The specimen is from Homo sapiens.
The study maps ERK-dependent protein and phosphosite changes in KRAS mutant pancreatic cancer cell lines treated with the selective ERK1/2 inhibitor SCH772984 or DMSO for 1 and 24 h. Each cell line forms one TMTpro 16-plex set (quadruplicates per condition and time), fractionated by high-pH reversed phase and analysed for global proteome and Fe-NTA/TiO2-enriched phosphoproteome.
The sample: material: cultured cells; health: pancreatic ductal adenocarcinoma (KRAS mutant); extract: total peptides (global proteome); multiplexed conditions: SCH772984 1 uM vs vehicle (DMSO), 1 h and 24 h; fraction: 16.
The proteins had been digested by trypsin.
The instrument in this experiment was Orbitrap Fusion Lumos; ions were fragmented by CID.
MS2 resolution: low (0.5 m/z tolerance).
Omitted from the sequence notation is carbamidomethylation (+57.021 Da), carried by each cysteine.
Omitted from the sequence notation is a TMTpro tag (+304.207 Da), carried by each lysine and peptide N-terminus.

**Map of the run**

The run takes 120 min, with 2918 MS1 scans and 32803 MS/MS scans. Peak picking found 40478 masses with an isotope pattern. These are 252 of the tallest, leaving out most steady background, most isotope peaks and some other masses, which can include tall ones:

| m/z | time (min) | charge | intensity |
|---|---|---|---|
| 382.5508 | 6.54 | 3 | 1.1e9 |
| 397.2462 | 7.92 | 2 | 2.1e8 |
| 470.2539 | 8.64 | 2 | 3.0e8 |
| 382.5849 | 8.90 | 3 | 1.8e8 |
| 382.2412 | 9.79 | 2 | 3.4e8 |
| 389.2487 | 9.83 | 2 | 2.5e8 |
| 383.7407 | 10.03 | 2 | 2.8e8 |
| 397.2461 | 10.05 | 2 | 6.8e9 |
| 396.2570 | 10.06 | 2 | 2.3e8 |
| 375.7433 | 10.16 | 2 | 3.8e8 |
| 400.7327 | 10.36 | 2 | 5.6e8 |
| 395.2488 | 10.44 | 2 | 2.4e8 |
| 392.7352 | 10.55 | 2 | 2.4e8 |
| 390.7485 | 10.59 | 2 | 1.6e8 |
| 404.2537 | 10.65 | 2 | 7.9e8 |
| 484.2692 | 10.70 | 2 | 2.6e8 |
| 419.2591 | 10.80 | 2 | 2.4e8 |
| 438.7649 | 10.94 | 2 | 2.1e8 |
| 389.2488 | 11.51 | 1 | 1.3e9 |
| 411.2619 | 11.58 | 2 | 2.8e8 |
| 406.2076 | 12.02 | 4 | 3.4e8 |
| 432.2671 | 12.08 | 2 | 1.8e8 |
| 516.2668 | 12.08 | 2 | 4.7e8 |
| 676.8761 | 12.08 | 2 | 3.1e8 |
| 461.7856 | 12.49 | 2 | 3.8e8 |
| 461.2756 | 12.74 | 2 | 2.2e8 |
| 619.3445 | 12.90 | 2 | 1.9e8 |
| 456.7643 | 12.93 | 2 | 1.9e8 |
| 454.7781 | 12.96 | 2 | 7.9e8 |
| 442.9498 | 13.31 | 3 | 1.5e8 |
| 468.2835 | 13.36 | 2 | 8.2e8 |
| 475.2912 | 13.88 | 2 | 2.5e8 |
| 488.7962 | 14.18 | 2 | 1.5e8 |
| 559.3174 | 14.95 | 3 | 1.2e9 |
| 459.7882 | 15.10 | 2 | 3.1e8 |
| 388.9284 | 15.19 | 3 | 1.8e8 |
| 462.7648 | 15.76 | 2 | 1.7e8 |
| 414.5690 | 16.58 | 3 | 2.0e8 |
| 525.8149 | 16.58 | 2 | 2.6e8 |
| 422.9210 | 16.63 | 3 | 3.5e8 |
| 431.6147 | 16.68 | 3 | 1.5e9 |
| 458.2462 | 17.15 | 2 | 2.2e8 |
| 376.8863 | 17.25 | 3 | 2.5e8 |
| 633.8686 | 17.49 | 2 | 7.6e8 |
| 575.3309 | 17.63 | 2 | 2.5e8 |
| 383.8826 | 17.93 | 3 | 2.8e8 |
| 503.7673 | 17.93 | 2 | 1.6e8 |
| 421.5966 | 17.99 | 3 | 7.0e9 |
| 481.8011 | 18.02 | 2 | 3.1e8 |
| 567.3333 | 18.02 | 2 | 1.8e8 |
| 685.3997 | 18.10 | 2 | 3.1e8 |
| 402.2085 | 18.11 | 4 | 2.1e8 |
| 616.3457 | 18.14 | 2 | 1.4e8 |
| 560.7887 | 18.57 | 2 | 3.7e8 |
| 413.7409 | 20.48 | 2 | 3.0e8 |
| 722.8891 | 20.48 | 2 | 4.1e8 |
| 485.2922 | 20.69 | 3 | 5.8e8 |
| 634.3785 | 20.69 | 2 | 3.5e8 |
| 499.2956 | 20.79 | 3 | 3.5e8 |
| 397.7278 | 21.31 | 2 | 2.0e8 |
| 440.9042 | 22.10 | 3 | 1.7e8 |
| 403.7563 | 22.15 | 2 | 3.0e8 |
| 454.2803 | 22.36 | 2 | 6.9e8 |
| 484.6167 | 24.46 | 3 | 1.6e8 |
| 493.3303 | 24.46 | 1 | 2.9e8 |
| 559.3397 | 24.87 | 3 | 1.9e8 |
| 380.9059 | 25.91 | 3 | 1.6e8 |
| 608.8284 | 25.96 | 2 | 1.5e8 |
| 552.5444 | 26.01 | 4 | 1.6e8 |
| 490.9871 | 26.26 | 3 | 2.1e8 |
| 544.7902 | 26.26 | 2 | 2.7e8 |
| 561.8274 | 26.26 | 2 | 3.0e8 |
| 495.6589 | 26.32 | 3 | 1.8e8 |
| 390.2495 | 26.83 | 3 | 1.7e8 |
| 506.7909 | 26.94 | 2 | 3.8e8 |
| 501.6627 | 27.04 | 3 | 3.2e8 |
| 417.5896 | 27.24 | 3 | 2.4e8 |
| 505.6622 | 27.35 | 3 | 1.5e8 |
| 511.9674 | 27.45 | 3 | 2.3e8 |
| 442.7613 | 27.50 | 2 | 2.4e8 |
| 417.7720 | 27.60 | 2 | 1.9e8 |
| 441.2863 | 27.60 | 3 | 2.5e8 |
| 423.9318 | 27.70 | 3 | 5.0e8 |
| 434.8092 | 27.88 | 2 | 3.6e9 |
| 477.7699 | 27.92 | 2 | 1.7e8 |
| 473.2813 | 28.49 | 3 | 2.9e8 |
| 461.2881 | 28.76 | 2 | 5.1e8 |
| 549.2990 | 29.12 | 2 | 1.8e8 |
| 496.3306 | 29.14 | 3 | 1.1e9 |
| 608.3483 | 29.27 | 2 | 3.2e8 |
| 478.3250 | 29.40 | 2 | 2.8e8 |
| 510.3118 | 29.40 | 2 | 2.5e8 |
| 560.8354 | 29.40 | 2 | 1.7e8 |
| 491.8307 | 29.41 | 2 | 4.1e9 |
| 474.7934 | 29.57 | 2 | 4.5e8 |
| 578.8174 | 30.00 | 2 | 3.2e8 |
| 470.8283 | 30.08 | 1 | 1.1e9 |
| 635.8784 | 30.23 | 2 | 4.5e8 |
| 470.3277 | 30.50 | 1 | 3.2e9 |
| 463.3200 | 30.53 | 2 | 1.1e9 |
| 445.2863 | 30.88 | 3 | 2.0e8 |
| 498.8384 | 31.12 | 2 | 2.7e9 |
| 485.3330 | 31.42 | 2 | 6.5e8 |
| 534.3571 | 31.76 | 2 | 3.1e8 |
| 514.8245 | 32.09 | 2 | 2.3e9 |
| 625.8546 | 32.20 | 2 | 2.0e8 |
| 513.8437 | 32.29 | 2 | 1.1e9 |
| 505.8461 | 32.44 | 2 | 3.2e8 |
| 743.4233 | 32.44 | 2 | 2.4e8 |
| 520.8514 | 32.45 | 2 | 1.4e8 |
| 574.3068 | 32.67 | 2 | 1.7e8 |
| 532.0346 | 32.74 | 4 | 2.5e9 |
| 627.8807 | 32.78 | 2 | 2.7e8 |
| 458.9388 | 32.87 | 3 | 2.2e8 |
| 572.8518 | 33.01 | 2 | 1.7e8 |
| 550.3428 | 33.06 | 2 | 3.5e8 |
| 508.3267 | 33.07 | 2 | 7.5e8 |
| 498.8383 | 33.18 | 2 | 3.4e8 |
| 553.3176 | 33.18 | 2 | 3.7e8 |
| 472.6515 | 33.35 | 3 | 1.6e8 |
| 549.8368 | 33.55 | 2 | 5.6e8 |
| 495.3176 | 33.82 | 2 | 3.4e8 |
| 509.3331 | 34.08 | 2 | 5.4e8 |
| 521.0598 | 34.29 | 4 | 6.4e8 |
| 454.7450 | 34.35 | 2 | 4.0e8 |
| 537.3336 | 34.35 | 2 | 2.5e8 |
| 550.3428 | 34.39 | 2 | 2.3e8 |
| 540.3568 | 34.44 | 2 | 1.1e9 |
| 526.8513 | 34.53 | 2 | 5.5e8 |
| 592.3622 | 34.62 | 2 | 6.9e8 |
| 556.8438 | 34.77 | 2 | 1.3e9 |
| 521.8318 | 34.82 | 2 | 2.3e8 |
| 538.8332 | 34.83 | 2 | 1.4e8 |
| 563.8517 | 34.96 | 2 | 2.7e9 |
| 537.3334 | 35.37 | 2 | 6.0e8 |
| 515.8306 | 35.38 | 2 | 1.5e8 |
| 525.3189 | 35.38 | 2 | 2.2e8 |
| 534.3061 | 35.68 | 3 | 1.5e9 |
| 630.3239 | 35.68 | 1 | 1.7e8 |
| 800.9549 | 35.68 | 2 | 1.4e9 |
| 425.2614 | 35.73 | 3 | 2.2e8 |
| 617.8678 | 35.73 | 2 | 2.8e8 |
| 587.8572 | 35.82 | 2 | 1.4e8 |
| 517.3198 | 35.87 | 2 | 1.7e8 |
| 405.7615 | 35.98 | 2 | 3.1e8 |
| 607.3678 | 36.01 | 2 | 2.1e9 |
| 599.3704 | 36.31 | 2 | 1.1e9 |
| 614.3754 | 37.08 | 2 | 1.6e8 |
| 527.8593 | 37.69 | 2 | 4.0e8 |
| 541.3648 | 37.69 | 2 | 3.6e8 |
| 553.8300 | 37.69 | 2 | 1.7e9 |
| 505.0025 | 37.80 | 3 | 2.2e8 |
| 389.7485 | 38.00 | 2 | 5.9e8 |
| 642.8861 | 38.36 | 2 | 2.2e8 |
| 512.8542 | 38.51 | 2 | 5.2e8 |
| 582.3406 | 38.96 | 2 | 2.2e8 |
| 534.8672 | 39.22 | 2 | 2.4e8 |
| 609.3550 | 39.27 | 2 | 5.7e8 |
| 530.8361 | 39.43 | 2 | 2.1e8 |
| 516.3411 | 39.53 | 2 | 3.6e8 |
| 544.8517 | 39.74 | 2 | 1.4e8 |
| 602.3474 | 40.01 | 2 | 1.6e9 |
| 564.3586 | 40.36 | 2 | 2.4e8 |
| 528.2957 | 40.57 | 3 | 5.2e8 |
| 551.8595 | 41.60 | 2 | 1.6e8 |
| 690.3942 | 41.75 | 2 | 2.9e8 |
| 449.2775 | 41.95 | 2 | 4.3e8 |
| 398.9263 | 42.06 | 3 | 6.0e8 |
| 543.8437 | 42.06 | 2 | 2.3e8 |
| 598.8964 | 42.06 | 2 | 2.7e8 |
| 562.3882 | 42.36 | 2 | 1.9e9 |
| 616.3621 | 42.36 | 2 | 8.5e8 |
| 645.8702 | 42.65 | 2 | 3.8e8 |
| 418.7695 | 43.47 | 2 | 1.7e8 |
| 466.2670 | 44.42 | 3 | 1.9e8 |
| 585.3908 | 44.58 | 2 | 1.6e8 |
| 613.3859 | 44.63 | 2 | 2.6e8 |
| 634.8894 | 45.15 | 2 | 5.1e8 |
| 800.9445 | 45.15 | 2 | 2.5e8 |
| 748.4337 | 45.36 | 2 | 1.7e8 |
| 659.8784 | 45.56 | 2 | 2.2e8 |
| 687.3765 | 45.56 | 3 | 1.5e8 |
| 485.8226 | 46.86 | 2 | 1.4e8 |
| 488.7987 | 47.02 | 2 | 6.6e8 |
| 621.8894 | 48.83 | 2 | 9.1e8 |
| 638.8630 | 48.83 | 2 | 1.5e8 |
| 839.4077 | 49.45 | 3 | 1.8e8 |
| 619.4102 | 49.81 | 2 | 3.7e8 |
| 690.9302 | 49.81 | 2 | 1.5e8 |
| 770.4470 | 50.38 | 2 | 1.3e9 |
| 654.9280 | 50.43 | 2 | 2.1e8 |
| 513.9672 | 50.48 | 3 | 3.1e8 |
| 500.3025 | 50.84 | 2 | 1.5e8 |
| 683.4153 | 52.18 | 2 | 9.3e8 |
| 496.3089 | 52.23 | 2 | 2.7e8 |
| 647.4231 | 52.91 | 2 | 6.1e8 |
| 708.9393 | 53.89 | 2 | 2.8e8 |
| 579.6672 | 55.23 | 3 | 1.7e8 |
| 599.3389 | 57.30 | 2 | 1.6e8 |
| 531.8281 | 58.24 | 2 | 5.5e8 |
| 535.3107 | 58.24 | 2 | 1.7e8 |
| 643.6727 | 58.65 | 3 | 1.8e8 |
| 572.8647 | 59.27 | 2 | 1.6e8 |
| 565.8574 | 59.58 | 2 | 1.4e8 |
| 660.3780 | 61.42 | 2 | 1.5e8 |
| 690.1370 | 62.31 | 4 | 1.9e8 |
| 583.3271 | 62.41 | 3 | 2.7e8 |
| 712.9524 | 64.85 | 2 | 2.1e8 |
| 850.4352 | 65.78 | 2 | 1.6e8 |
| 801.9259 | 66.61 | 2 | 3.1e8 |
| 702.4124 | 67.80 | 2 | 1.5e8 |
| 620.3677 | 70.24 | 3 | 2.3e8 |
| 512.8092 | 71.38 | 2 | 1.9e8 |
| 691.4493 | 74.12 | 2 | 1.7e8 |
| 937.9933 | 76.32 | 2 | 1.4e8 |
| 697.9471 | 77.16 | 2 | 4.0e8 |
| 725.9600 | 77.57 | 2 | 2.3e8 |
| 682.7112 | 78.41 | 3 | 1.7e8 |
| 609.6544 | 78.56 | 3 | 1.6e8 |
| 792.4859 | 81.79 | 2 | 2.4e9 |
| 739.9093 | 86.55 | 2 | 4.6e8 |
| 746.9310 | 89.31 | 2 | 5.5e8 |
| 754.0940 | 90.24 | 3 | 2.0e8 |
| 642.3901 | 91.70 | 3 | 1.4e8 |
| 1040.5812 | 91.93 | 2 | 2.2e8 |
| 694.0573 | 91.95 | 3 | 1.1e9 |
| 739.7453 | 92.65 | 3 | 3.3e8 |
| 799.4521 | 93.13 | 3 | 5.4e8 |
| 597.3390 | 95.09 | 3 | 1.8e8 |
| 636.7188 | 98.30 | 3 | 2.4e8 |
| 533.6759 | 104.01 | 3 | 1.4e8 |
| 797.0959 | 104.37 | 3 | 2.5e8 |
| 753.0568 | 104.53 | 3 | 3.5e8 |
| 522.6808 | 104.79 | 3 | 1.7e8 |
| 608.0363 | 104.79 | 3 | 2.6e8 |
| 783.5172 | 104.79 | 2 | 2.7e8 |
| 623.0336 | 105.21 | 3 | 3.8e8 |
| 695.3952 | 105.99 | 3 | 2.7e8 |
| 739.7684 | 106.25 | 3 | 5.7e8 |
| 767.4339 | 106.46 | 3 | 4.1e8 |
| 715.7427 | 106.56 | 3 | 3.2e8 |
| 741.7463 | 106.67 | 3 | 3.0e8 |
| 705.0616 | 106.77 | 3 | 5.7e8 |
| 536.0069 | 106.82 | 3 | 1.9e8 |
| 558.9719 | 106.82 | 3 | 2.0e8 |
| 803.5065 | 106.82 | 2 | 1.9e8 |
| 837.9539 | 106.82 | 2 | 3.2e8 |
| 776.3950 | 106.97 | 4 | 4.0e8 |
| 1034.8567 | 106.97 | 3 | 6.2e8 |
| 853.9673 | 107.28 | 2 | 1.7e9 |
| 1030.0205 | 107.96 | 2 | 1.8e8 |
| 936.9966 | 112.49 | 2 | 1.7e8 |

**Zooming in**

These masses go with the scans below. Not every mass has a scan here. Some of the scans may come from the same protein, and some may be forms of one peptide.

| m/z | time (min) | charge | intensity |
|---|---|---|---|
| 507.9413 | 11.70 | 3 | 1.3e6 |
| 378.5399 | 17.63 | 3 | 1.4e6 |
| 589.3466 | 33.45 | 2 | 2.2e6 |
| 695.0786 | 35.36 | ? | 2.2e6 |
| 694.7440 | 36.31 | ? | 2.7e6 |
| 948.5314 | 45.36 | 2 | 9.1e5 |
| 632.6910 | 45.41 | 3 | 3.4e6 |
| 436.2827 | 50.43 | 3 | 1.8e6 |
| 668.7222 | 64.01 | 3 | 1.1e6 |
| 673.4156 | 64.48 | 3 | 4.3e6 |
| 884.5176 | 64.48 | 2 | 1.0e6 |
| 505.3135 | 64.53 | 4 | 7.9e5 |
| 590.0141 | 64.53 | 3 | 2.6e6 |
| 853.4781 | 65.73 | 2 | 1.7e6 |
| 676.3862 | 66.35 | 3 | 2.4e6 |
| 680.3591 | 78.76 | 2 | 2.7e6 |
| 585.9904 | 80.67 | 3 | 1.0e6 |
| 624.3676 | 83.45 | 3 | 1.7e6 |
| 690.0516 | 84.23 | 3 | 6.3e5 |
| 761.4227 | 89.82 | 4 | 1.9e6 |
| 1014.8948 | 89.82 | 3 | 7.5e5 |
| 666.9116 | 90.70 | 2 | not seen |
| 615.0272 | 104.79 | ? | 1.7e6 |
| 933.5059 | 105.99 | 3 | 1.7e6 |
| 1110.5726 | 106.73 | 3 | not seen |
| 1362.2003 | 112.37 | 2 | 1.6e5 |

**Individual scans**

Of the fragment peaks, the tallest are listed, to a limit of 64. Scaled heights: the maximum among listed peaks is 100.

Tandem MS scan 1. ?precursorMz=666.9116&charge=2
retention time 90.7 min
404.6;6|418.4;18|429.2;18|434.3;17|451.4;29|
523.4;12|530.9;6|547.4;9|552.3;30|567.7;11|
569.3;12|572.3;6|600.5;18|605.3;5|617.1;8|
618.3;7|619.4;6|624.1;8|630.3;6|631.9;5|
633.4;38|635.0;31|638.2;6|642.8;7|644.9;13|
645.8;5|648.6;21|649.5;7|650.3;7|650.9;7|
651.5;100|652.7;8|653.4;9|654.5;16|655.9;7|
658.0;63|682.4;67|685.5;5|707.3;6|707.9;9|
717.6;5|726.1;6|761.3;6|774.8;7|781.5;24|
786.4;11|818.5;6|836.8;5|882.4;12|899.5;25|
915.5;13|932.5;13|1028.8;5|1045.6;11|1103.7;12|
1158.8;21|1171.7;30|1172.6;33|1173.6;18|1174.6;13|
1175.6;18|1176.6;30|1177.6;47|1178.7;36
Best hit: ELTLGNLLR
Confidence: 0.99
From: Protein FAM83D (FAM83D, Q9H4H8)
Fragment matches:
434.3: b1+
547.4: b2+
572.3: y5+
630.3: b3-H2O+
648.6: b3+
649.5: b3+ isotope
658.0: parent-H2O++
685.5: y6+
786.4: y7+
818.5: b5+
899.5: y8+
915.5: b6-NH3+
932.5: b6+
1028.8: b7-NH3+
1045.6: b7+
1158.8: b8+

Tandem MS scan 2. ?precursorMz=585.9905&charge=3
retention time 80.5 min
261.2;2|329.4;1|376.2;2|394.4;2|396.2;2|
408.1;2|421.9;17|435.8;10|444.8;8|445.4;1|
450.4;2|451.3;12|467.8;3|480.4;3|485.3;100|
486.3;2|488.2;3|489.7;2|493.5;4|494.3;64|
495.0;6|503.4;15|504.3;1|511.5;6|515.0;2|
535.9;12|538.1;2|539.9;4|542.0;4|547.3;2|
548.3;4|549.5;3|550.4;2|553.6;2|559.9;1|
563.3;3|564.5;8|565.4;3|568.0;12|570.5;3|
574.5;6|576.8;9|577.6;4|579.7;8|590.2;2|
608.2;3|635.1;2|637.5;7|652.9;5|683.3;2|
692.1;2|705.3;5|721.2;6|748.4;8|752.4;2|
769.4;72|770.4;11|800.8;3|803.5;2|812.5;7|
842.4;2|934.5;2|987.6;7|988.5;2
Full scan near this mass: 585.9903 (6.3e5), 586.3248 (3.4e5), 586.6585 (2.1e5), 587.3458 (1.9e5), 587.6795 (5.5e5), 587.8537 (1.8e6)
Best hit: APGEQTVPALNLQN
Confidence: 0.75
From: FACT complex subunit SPT16 (SUPT16H, Q9Y5B9), if the peptide is right
Fragment matches:
376.2: b1+
444.8: b6++
485.3: b7-H2O++
488.2: y4+
494.3: b7++
748.4: b12++
769.4: y7+
770.4: y7+ isotope
812.5: b13++
987.6: b7+
988.5: b7+ isotope

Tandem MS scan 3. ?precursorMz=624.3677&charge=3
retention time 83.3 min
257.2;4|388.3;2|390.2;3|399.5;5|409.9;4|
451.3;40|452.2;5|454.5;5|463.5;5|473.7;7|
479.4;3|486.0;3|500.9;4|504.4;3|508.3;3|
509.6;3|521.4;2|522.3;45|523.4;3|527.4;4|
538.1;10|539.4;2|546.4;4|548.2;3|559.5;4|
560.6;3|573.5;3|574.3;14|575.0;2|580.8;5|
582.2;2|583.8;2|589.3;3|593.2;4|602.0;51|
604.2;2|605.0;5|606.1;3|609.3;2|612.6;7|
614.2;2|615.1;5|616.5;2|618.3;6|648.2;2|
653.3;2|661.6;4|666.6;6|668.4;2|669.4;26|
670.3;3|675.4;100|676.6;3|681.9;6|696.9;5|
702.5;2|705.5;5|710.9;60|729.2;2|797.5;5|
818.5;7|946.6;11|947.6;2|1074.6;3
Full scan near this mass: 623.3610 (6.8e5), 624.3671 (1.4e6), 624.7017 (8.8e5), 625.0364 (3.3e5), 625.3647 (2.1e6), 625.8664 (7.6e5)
Best hit: GLTELQQQFAK
Confidence: 0.99
From: Microtubule cross-linking factor 2 (MTCL2, O94964)
Fragment matches:
451.3: y1+
452.2: y1+ isotope
522.3: y2+
523.4: y2+ isotope
527.4: y6++
538.1: b7++
583.8: y7++
602.0: b8++
669.4: y3+
670.3: y3+ isotope
675.4: b9++
705.5: b4+
710.9: b10++
797.5: y4+
818.5: b5+
946.6: b6+
947.6: b6+ isotope
1074.6: b7+

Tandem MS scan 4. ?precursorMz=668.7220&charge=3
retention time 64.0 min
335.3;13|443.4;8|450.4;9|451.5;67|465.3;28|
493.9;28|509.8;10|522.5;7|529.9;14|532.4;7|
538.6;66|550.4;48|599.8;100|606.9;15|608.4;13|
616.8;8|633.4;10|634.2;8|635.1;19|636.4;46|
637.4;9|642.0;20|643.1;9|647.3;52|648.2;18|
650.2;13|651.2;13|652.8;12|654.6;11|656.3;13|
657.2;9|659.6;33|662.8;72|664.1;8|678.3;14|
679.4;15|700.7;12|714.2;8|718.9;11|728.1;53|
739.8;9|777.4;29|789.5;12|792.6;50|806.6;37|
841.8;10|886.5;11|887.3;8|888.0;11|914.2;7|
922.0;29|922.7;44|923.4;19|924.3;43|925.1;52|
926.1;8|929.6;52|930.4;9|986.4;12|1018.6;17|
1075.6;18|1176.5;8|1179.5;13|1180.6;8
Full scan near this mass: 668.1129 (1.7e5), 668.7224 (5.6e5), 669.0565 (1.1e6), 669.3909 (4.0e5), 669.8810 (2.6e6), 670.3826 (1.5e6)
Best hit: NIFLHGPDQQVK
Confidence: 0.99
From: Eukaryotic translation initiation factor 2-alpha kinase 1 (EIF2AK1, Q9BQI3)
Fragment matches:
451.5: y1+
465.3: b5++
493.9: b6++
509.8: y6++
538.6: y7++
550.4: y2+
599.8: b8++
606.9: y8++
662.8: parent-H2O+++
664.1: b9++
678.3: y3+
679.4: b3+
718.9: b10-H2O++
728.1: b10++
777.4: b11++
789.5: y4-NH3+
792.6: b4+
806.6: y4+
929.6: b5+
930.4: b5+ isotope
1018.6: y6+
1075.6: y7+

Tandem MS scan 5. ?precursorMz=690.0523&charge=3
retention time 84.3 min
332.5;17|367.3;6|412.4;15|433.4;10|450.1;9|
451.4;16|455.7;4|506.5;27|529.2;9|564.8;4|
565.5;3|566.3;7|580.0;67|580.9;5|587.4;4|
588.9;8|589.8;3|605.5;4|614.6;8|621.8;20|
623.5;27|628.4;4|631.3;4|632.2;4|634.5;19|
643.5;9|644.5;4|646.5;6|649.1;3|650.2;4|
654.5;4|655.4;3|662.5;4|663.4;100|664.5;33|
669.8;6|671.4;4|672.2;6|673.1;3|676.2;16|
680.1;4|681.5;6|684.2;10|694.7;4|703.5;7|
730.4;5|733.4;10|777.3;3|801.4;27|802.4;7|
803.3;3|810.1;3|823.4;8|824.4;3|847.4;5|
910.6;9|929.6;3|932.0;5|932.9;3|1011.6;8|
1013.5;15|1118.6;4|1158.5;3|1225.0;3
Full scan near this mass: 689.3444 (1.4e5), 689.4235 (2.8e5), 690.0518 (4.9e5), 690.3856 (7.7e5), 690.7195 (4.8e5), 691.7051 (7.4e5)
Best hit: QPISAPLFSCPDK
Confidence: 0.99
From: Glucocorticoid-induced transcript 1 protein (GLCCI1, Q86VQ1)
Fragment matches:
332.5: y3++
412.4: y4++
433.4: b1+
450.1: b6++
451.4: y1+
506.5: b7++
529.2: y6++
566.3: y2+
580.0: b8++
623.5: b9++
634.5: y8++
643.5: b3+
644.5: b3+ isotope
663.4: y3+
664.5: y3+ isotope
669.8: y9++
684.2: parent-H2O+++
703.5: b10++
730.4: b4+
801.4: b5+
802.4: b5+ isotope
823.4: y4+
824.4: y4+ isotope
910.6: y5+
1011.6: b7+

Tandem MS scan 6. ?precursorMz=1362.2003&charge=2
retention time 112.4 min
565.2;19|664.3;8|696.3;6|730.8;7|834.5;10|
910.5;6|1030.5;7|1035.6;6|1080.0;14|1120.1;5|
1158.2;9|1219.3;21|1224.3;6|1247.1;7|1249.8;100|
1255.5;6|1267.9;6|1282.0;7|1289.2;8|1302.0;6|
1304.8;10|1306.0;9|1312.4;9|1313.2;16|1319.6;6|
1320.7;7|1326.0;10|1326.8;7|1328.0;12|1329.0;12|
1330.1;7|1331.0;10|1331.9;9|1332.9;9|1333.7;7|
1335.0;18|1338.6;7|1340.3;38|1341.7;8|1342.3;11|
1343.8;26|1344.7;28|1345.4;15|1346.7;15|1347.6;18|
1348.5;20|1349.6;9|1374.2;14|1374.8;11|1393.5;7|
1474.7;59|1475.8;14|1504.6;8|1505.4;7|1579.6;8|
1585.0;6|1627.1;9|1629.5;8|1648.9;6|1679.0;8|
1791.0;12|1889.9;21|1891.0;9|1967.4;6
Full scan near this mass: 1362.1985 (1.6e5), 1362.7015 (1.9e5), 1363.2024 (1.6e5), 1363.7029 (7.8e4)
Best hit: YVEPIEDVPCGNIVGLVGVDQF
Confidence: 0.90
From: Elongation factor 2 (EEF2, P13639)
Fragment matches:
565.2: y5+
664.3: y6+
696.3: b3+
834.5: y8+
1035.6: b6+
1249.8: b8+
1346.7: b9+
1474.7: y14+
1475.8: y14+ isotope
1791.0: b13+
1889.9: b14+
1891.0: b14+ isotope

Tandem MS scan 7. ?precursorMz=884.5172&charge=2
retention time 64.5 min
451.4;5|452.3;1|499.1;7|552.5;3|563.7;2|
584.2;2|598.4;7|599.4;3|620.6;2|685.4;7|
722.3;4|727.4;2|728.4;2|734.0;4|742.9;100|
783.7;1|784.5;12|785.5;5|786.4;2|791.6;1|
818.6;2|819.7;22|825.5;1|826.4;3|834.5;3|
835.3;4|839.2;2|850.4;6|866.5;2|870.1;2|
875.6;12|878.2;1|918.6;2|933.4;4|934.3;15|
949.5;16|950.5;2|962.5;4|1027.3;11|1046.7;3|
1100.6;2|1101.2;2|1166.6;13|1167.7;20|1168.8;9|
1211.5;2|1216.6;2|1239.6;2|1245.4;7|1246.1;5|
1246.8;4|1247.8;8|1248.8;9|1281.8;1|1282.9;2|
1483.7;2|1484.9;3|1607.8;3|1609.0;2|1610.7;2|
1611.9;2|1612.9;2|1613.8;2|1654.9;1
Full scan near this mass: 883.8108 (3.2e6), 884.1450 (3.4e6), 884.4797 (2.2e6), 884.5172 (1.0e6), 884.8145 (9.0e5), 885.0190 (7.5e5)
Best hit: ACSVGAVPGITK
Confidence: 0.90
From: Guanine nucleotide-binding protein-like 3-like protein (GNL3L, Q9NVN8)
Fragment matches:
451.4: y1+
452.3: y1+ isotope
552.5: y2+
819.7: y5+
850.4: b6+
875.6: parent-H2O++
918.6: y6+
949.5: b7+
950.5: b7+ isotope
1216.6: b10+

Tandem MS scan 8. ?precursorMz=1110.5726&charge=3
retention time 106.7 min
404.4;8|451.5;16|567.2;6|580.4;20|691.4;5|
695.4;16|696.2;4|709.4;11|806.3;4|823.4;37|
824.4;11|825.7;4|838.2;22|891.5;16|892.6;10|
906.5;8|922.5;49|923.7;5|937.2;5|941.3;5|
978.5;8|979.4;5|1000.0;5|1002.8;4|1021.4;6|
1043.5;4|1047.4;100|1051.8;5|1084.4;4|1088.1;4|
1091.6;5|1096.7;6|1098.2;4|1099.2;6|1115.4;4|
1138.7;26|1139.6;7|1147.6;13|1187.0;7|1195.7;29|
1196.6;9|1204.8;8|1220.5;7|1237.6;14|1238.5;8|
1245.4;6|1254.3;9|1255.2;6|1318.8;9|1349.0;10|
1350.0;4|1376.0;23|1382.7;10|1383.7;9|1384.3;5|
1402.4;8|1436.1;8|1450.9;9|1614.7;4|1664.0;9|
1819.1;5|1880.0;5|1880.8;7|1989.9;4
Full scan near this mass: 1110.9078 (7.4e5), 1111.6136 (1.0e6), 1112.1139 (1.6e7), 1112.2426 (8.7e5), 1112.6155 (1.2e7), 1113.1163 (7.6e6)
Best hit: VYQPVSCPLSDLSENVESVVNEEK
Confidence: 0.99
From: Protein SCAF11 (SCAF11, Q99590)
Fragment matches:
404.4: b1+
451.5: y1+
567.2: b2+
580.4: y2+
691.4: y3-H2O+
695.4: b3+
696.2: b3+ isotope
709.4: y3+
823.4: y4+
824.4: y4+ isotope
891.5: b5+
892.6: b5+ isotope
922.5: y5+
923.7: y5+ isotope
978.5: b6+
979.4: b6+ isotope
1047.4: b16++
1091.6: y7-NH3+
1096.7: y17++
1138.7: b7+
1139.6: b7+ isotope
1195.7: b19-H2O++
1204.8: b19++
1237.6: y8+
1238.5: y8+ isotope
1254.3: b20++
1376.0: b22++
1450.9: y10+
1664.0: b12+
1880.0: b14+
1880.8: b14+ isotope

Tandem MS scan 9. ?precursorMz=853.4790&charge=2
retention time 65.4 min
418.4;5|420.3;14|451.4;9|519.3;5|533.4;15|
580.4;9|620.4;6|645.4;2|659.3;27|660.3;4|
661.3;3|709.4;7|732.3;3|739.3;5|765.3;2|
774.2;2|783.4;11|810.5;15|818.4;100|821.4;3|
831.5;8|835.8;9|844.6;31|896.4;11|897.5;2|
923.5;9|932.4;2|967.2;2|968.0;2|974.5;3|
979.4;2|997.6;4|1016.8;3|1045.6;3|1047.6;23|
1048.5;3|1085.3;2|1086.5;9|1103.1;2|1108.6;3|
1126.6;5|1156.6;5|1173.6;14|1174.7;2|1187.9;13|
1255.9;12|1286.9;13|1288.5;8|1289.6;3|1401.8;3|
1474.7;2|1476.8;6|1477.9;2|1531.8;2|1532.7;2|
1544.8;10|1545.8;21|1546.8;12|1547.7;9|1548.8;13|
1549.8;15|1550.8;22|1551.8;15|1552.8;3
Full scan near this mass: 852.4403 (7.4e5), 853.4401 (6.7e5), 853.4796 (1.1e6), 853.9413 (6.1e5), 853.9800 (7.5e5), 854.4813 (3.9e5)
Best hit: DVTYLTEEK
Confidence: 0.99
From: Ubiquitin-protein ligase E3A (UBE3A, Q05086)
Fragment matches:
420.3: b1+
451.4: y1+
519.3: b2+
580.4: y2+
620.4: b3+
709.4: y3+
765.3: b4-H2O+
783.4: b4+
810.5: y4+
844.6: parent-H2O++
896.4: b5+
897.5: b5+ isotope
923.5: y5+
979.4: b6-H2O+
997.6: b6+
1086.5: y6+
1108.6: b7-H2O+
1126.6: b7+
1187.9: y7+
1255.9: b8+
1286.9: y8+

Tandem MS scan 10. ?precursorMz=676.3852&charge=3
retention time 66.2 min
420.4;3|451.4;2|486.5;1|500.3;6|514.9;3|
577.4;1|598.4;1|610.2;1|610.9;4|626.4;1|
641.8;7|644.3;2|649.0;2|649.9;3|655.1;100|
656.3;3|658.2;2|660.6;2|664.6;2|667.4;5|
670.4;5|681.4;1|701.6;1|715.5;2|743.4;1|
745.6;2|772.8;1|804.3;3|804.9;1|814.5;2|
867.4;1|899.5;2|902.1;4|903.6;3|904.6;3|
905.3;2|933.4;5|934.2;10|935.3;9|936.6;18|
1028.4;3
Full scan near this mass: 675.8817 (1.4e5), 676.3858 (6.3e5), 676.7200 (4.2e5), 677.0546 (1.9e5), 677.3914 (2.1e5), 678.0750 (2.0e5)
Best hit: DKFPGEFM[Oxidation]K
Confidence: 0.90
From: FACT complex subunit SPT16 (SUPT16H, Q9Y5B9)
Fragment matches:
420.4: b1+
451.4: y1+
500.3: b3++
514.9: y6++
641.8: b6++
715.5: b7++
1028.4: y6+

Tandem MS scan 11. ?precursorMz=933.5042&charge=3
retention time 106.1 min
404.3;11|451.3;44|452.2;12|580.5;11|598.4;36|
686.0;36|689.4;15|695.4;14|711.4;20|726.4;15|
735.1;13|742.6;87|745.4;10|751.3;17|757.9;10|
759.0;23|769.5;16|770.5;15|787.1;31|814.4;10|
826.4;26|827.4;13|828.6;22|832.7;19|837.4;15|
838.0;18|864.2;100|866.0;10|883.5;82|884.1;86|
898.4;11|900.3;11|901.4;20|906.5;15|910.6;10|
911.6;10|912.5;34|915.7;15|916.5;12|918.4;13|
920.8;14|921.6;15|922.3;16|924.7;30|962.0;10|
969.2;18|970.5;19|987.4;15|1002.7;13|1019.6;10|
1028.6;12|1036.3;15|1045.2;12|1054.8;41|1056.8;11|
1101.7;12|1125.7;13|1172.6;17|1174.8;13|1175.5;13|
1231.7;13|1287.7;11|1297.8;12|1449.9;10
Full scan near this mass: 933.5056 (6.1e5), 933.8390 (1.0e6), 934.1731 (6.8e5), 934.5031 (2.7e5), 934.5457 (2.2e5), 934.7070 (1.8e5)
Best hit: VPTDEIEAQTLATADLDLM[Oxidation]K
Confidence: 0.99
From: Anion exchange protein 2 (SLC4A2, P04920)
Fragment matches:
404.3: b1+
451.3: y1+
452.2: y1+ isotope
598.4: y2+
686.0: b10-H2O++
689.4: a4+
695.4: b10++
711.4: y3+
742.6: b11-H2O++
787.1: b12++
826.4: y4+
827.4: y4+ isotope
828.6: b13-H2O++
837.4: b13++
864.2: b14-H2O++
921.6: b15-H2O++ or y5-H2O+
1125.7: y7+
1174.8: b19++
1287.7: b9+
1297.8: y9+

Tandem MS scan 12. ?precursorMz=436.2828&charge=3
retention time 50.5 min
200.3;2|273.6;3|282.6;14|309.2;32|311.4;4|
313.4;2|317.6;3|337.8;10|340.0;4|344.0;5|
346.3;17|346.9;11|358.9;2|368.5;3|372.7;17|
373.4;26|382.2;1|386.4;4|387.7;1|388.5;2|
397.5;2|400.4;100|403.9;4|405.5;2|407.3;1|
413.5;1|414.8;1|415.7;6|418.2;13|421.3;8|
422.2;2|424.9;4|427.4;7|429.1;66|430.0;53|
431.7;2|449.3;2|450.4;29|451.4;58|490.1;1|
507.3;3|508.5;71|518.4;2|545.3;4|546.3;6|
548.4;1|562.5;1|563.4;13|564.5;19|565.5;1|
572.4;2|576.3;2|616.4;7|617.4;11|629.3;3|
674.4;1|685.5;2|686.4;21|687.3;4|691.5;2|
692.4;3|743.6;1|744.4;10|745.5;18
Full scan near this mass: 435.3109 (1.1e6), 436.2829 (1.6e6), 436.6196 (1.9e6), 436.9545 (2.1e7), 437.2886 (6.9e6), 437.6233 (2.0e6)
Best hit: APVGGLGK
Confidence: 0.90
Other possibilities: PGLNGLK (confidence 0.05)
From: Ubiquitin-protein ligase E3A (UBE3A, Q05086)
Fragment matches (top candidate):
340.0: y4++
344.0: b5++
368.5: y5++
400.4: b6++
418.2: y6++
429.1: b7++
451.4: y1+
508.5: y2+
572.4: b3+
629.3: b4+
686.4: b5+
687.3: b5+ isotope

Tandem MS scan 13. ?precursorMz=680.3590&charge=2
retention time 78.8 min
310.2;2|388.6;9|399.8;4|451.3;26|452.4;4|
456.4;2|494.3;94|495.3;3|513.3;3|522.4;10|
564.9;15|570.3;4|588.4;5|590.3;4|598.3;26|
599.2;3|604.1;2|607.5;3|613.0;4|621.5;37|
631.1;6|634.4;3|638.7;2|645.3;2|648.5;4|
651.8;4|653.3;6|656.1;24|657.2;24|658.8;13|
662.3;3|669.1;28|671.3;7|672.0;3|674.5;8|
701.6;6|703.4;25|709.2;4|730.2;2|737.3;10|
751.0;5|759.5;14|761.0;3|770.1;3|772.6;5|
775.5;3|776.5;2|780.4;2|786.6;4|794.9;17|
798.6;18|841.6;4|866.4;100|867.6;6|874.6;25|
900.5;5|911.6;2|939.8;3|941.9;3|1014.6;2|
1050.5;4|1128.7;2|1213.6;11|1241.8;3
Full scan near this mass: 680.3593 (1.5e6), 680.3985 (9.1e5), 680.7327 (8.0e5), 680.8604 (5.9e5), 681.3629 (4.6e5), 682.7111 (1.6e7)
Best hit: DVALYPSYQ
Confidence: 0.98
From: Protein FAM83D (FAM83D, Q9H4H8)
Fragment matches:
310.2: y2+
494.3: y4+
495.3: y4+ isotope
590.3: b3+
657.2: y5+
671.3: parent-H2O++
703.4: b4+
866.4: b5+
867.6: b5+ isotope
1050.5: b7+
1213.6: b8+

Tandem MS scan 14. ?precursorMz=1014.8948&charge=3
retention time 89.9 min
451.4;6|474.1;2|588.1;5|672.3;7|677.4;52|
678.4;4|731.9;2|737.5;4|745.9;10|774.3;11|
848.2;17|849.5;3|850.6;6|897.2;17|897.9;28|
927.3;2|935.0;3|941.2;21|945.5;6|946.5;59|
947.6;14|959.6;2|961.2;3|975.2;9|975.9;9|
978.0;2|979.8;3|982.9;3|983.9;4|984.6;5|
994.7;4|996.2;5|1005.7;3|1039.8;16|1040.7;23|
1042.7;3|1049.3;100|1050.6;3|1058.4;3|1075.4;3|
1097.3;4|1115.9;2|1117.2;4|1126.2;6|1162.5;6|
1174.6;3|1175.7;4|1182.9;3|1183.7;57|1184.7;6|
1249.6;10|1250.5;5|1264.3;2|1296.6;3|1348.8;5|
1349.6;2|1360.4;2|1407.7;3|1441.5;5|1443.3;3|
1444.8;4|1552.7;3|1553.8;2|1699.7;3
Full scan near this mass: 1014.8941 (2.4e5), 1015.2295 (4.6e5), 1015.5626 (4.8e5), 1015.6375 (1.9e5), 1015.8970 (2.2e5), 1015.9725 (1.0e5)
Best hit: KLPNNPAFGFVSSEPGDPEK
Confidence: 0.99
From: Microtubule cross-linking factor 2 (MTCL2, O94964)
Fragment matches:
451.4: y1+
677.4: y3+
678.4: y3+ isotope
737.5: b1+
745.9: b8++
774.3: b9++ or y4-H2O+
848.2: b10++
849.5: y5+
850.6: b2+
897.9: b11++
941.2: b12++
946.5: y6+
975.9: b13-H2O++ or b13-NH3++
984.6: b13++
1049.3: b14++
1075.4: y7+
1126.2: b16++
1162.5: y8+
1175.7: b5+
1183.7: b17++
1249.6: y9+
1250.5: y9+ isotope
1296.6: b19++
1552.7: y12+
1553.8: y12+ isotope
1699.7: y13+

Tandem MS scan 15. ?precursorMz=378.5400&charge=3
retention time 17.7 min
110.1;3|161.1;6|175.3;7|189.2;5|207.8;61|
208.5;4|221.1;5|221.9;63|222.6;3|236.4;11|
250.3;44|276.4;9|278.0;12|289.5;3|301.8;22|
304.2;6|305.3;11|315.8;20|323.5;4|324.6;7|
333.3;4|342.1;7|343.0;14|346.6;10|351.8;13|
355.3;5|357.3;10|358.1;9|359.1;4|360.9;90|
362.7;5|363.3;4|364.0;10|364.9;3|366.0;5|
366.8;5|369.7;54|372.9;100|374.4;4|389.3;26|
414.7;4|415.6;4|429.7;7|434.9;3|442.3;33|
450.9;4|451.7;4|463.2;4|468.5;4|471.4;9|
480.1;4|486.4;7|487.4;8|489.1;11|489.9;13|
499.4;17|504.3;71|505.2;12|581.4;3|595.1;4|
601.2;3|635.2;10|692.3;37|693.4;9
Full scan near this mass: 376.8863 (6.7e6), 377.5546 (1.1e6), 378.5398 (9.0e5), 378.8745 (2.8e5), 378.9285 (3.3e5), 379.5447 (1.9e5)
Best hit: HGMDLTR
Confidence: 0.99
From: Small ribosomal subunit protein eS1 (RPS3A, P61247)
Fragment matches:
110.1: H immonium
175.3: y1+
221.9: b1++
250.3: b2++
276.4: y2+
315.8: b3++
346.6: y6++
389.3: y3+
442.3: b1+
471.4: b6-H2O++ or a2+
499.4: b2+
504.3: y4+
505.2: y4+ isotope
635.2: y5+
692.3: y6+
693.4: y6+ isotope

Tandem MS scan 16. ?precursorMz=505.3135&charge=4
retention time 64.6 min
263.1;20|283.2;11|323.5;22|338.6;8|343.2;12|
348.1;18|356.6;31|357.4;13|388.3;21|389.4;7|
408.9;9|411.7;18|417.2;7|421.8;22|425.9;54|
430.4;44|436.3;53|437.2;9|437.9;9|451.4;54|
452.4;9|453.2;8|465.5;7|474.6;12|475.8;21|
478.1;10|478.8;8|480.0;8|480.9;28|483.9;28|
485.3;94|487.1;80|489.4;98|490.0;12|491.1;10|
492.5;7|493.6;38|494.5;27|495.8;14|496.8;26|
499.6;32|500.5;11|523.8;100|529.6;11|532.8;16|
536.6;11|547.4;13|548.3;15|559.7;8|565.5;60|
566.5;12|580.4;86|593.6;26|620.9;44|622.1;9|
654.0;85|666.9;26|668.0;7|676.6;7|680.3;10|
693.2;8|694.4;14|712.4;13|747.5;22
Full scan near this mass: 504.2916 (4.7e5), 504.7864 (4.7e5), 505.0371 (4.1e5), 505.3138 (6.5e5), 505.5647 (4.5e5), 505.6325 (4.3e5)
Best hit: IKPVLM[Oxidation]M[Oxidation]NK
Confidence: 0.99
From: Elongation factor 2 (EEF2, P13639)
Fragment matches:
425.9: b2++
430.4: y4++
451.4: y1+
452.4: y1+ isotope
487.1: y5++
523.8: b4++
536.6: y6++
547.4: y2-H2O+
565.5: y2+
566.5: y2+ isotope
580.4: b5++
654.0: b6++
712.4: y3+

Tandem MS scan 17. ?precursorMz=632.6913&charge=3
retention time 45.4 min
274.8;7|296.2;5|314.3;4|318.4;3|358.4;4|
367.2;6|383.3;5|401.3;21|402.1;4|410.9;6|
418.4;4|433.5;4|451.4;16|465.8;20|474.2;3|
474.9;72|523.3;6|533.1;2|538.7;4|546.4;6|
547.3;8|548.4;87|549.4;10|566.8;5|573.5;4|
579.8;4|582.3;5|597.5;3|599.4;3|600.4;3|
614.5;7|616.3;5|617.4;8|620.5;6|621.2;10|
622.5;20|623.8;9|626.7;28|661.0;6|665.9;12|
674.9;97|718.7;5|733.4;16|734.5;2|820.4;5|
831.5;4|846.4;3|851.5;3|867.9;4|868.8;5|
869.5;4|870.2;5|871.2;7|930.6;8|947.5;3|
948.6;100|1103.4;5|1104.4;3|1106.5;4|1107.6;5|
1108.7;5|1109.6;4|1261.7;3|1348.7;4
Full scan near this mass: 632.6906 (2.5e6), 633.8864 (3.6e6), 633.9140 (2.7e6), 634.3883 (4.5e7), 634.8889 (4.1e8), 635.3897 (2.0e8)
Best hit: VETVSQPSESPK
Confidence: 0.99
From: Protein SCAF11 (SCAF11, Q99590)
Fragment matches:
274.8: y2++
433.5: y1-H2O+
451.4: y1+
465.8: b6-H2O++ or y6-H2O++
474.9: y6++ or b6++
548.4: y2+
549.4: y2+ isotope
582.3: y8++
622.5: b9-H2O++
665.9: b10-H2O++
674.9: b10++
733.4: b4+
734.5: b4+ isotope
851.5: y5+
930.6: b6-H2O+ or y6-H2O+
948.6: y6+ or b6+
1261.7: b9+
1348.7: b10+

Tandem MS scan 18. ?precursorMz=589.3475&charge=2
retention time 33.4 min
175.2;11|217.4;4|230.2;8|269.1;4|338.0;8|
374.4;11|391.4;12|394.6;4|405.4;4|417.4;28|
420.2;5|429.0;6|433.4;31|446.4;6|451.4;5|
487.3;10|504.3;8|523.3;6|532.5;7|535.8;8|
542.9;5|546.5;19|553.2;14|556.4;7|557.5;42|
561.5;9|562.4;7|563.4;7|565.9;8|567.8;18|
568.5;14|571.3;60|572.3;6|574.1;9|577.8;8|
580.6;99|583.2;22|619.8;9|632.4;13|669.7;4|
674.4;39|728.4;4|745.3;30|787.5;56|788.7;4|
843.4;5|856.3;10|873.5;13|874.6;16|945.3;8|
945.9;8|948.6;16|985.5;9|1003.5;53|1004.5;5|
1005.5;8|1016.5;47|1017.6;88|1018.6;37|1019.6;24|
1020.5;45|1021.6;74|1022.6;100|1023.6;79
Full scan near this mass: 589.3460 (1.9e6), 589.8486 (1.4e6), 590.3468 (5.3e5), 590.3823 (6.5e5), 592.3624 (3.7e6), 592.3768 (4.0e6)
Best hit: QLQISER
Confidence: 0.99
From: Microtubule cross-linking factor 2 (MTCL2, O94964)
Fragment matches:
175.2: y1+
391.4: y3+
405.4: a1+
433.4: b1+
487.3: y4-NH3+
504.3: y4+
546.5: b2+
580.6: parent-H2O++
632.4: y5+
674.4: b3+
728.4: y6-NH3+
745.3: y6+
787.5: b4+
788.7: b4+ isotope
874.6: b5+
985.5: b6-H2O+
1003.5: b6+
1004.5: b6+ isotope

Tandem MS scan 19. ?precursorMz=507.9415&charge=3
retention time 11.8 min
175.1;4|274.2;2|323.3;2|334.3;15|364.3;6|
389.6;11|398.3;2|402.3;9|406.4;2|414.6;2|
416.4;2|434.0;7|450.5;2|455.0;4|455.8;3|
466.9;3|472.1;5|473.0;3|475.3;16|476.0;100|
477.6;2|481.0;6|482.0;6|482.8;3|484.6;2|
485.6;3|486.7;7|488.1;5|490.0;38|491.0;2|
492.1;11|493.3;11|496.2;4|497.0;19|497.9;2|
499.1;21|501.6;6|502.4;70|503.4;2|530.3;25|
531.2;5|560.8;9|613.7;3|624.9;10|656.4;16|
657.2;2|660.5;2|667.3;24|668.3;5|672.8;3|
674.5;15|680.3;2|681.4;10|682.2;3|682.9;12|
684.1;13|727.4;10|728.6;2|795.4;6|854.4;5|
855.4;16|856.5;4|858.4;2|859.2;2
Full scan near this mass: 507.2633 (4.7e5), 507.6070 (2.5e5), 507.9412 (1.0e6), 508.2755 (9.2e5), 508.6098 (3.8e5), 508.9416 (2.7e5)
Best hit: TSYAQHQQVR
Confidence: 0.99
From: Small ribosomal subunit protein eS1 (RPS3A, P61247)
Fragment matches:
175.1: y1+
334.3: y5++
402.3: y3+
434.0: y7++
475.3: b2-H2O+
497.0: b6++
502.4: parent-H2O+++
530.3: y4+
531.2: y4+ isotope
560.8: b7++
624.9: b8++
656.4: b3+
657.2: b3+ isotope
667.3: y5+
668.3: y5+ isotope
674.5: b9++
727.4: b4+
795.4: y6+
855.4: b5+
856.5: b5+ isotope

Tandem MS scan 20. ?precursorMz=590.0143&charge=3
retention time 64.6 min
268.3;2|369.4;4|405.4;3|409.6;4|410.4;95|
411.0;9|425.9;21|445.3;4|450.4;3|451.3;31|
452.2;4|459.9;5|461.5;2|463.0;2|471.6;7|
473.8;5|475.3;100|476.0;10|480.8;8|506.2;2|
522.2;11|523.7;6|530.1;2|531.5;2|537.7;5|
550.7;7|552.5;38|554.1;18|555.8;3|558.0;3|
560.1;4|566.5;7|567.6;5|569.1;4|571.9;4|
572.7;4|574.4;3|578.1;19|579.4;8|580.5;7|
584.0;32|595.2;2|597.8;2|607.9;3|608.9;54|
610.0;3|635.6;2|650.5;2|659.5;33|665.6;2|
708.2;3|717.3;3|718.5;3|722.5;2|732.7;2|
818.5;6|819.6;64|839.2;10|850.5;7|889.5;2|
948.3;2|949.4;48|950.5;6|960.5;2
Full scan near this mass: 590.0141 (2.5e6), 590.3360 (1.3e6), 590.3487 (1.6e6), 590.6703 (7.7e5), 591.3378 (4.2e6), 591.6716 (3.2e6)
Same neutral mass as scan 7, in a different charge state and at about the same time. Recurring here: scan 7's b6+, b7+, y1+ and y5+.
Best hit: ACSVGAVPGITK
Confidence: 0.99
From: Guanine nucleotide-binding protein-like 3-like protein (GNL3L, Q9NVN8)
Fragment matches:
410.4: y5++
425.9: b6++
451.3: y1+
452.2: y1+ isotope
459.9: y6++
475.3: b7++
552.5: y2+ or b9++
584.0: parent-H2O+++
608.9: b10++
659.5: b11++
819.6: y5+
850.5: b6+
949.4: b7+
950.5: b7+ isotope

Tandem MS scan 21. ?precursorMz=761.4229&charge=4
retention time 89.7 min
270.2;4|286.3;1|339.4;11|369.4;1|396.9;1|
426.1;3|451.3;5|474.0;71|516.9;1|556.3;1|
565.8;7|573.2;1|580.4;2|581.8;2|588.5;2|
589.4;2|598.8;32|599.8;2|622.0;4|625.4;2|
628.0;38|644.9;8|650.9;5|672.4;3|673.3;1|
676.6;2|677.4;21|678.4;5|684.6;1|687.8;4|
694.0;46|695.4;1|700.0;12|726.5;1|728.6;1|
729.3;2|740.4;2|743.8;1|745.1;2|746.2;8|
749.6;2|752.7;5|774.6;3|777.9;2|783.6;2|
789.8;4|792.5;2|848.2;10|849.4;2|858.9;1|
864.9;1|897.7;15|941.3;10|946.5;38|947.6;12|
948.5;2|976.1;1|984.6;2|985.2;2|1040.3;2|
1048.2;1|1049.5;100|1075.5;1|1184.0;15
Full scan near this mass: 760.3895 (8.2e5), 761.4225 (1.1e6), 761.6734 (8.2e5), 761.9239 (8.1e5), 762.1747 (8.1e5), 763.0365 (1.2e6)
Same neutral mass as scan 14, at another charge and at about the same time. Shared peaks include scan 14's b11++, b12++, b13++, b14++, b17++, y1+, y3+ and y6+.
Best hit: KLPNNPAFGFVSSEPGDPEK
Confidence: 0.99
From: Microtubule cross-linking factor 2 (MTCL2, O94964)
Fragment matches:
339.4: y3++
426.1: b2++
451.3: y1+
474.0: y6++ or b3++
581.8: y8++
588.5: b5++
672.4: b7++
677.4: y3+
678.4: y3+ isotope
746.2: b8++
792.5: y4+
848.2: b10++
897.7: b11++
941.3: b12++
946.5: y6+
984.6: b13++
1049.5: b14++
1184.0: b17++

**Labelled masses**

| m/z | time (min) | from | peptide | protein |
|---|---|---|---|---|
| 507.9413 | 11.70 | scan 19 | TSYAQHQQVR | RPS3A |
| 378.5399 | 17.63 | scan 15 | HGMDLTR | RPS3A |
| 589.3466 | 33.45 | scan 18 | QLQISER | MTCL2 |
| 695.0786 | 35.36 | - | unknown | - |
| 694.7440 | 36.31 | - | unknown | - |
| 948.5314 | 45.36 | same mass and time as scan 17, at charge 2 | VETVSQPSESPK | SCAF11 |
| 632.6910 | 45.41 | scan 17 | VETVSQPSESPK | SCAF11 |
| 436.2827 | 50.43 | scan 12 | APVGGLGK | UBE3A |
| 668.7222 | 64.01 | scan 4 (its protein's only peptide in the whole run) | NIFLHGPDQQVK | EIF2AK1 (rests on one peptide) |
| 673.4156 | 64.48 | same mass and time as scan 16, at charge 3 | IKPVLM[Oxidation]M[Oxidation]NK | EEF2 |
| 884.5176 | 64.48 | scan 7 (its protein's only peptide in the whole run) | ACSVGAVPGITK | GNL3L (rests on one peptide) |
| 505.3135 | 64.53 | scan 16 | IKPVLM[Oxidation]M[Oxidation]NK | EEF2 |
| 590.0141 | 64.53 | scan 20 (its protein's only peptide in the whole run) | ACSVGAVPGITK | GNL3L (rests on one peptide) |
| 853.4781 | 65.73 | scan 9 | DVTYLTEEK | UBE3A |
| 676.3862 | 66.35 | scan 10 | DKFPGEFM[Oxidation]K | SUPT16H |
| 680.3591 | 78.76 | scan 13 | DVALYPSYQ | FAM83D |
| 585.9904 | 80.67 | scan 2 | APGEQTVPALNLQN (uncertain) | SUPT16H, if the peptide is right |
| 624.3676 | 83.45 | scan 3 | GLTELQQQFAK | MTCL2 |
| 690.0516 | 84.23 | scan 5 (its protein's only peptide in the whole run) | QPISAPLFSCPDK | GLCCI1 (rests on one peptide) |
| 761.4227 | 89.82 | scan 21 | KLPNNPAFGFVSSEPGDPEK | MTCL2 |
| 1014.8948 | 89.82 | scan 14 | KLPNNPAFGFVSSEPGDPEK | MTCL2 |
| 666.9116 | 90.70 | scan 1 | ELTLGNLLR | FAM83D |
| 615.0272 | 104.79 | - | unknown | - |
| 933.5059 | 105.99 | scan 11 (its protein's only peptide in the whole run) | VPTDEIEAQTLATADLDLM[Oxidation]K | SLC4A2 (rests on one peptide) |
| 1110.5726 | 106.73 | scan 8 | VYQPVSCPLSDLSENVESVVNEEK | SCAF11 |
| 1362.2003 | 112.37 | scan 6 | YVEPIEDVPCGNIVGLVGVDQF | EEF2 |

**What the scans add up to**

- Scans 1 and 13: 2 peptides of Protein FAM83D (FAM83D, Q9H4H8). These scans cover residues 323-331 and 577-585 of its 585 residues.
- Scans 3, 14, 18 and 21: 3 peptides of Microtubule cross-linking factor 2 (MTCL2, O94964). These scans cover residues 1001-1011, 1074-1080 and 1190-1209 of its 1661 residues.
- Scans 6 and 16: 2 peptides of Elongation factor 2 (EEF2, P13639). These scans cover residues 151-159 and 457-478 of its 858 residues.
- Scans 8 and 17: 2 peptides of Protein SCAF11 (SCAF11, Q99590). These scans cover residues 560-583 and 767-778 of its 1463 residues.
- Scans 9 and 12: 2 peptides of Ubiquitin-protein ligase E3A (UBE3A, Q05086). These scans cover residues 124-132 and 815-822 of its 875 residues.
- Scans 15 and 19: 2 peptides of Small ribosomal subunit protein eS1 (RPS3A, P61247). These scans cover residues 101-107 and 153-162 of its 264 residues.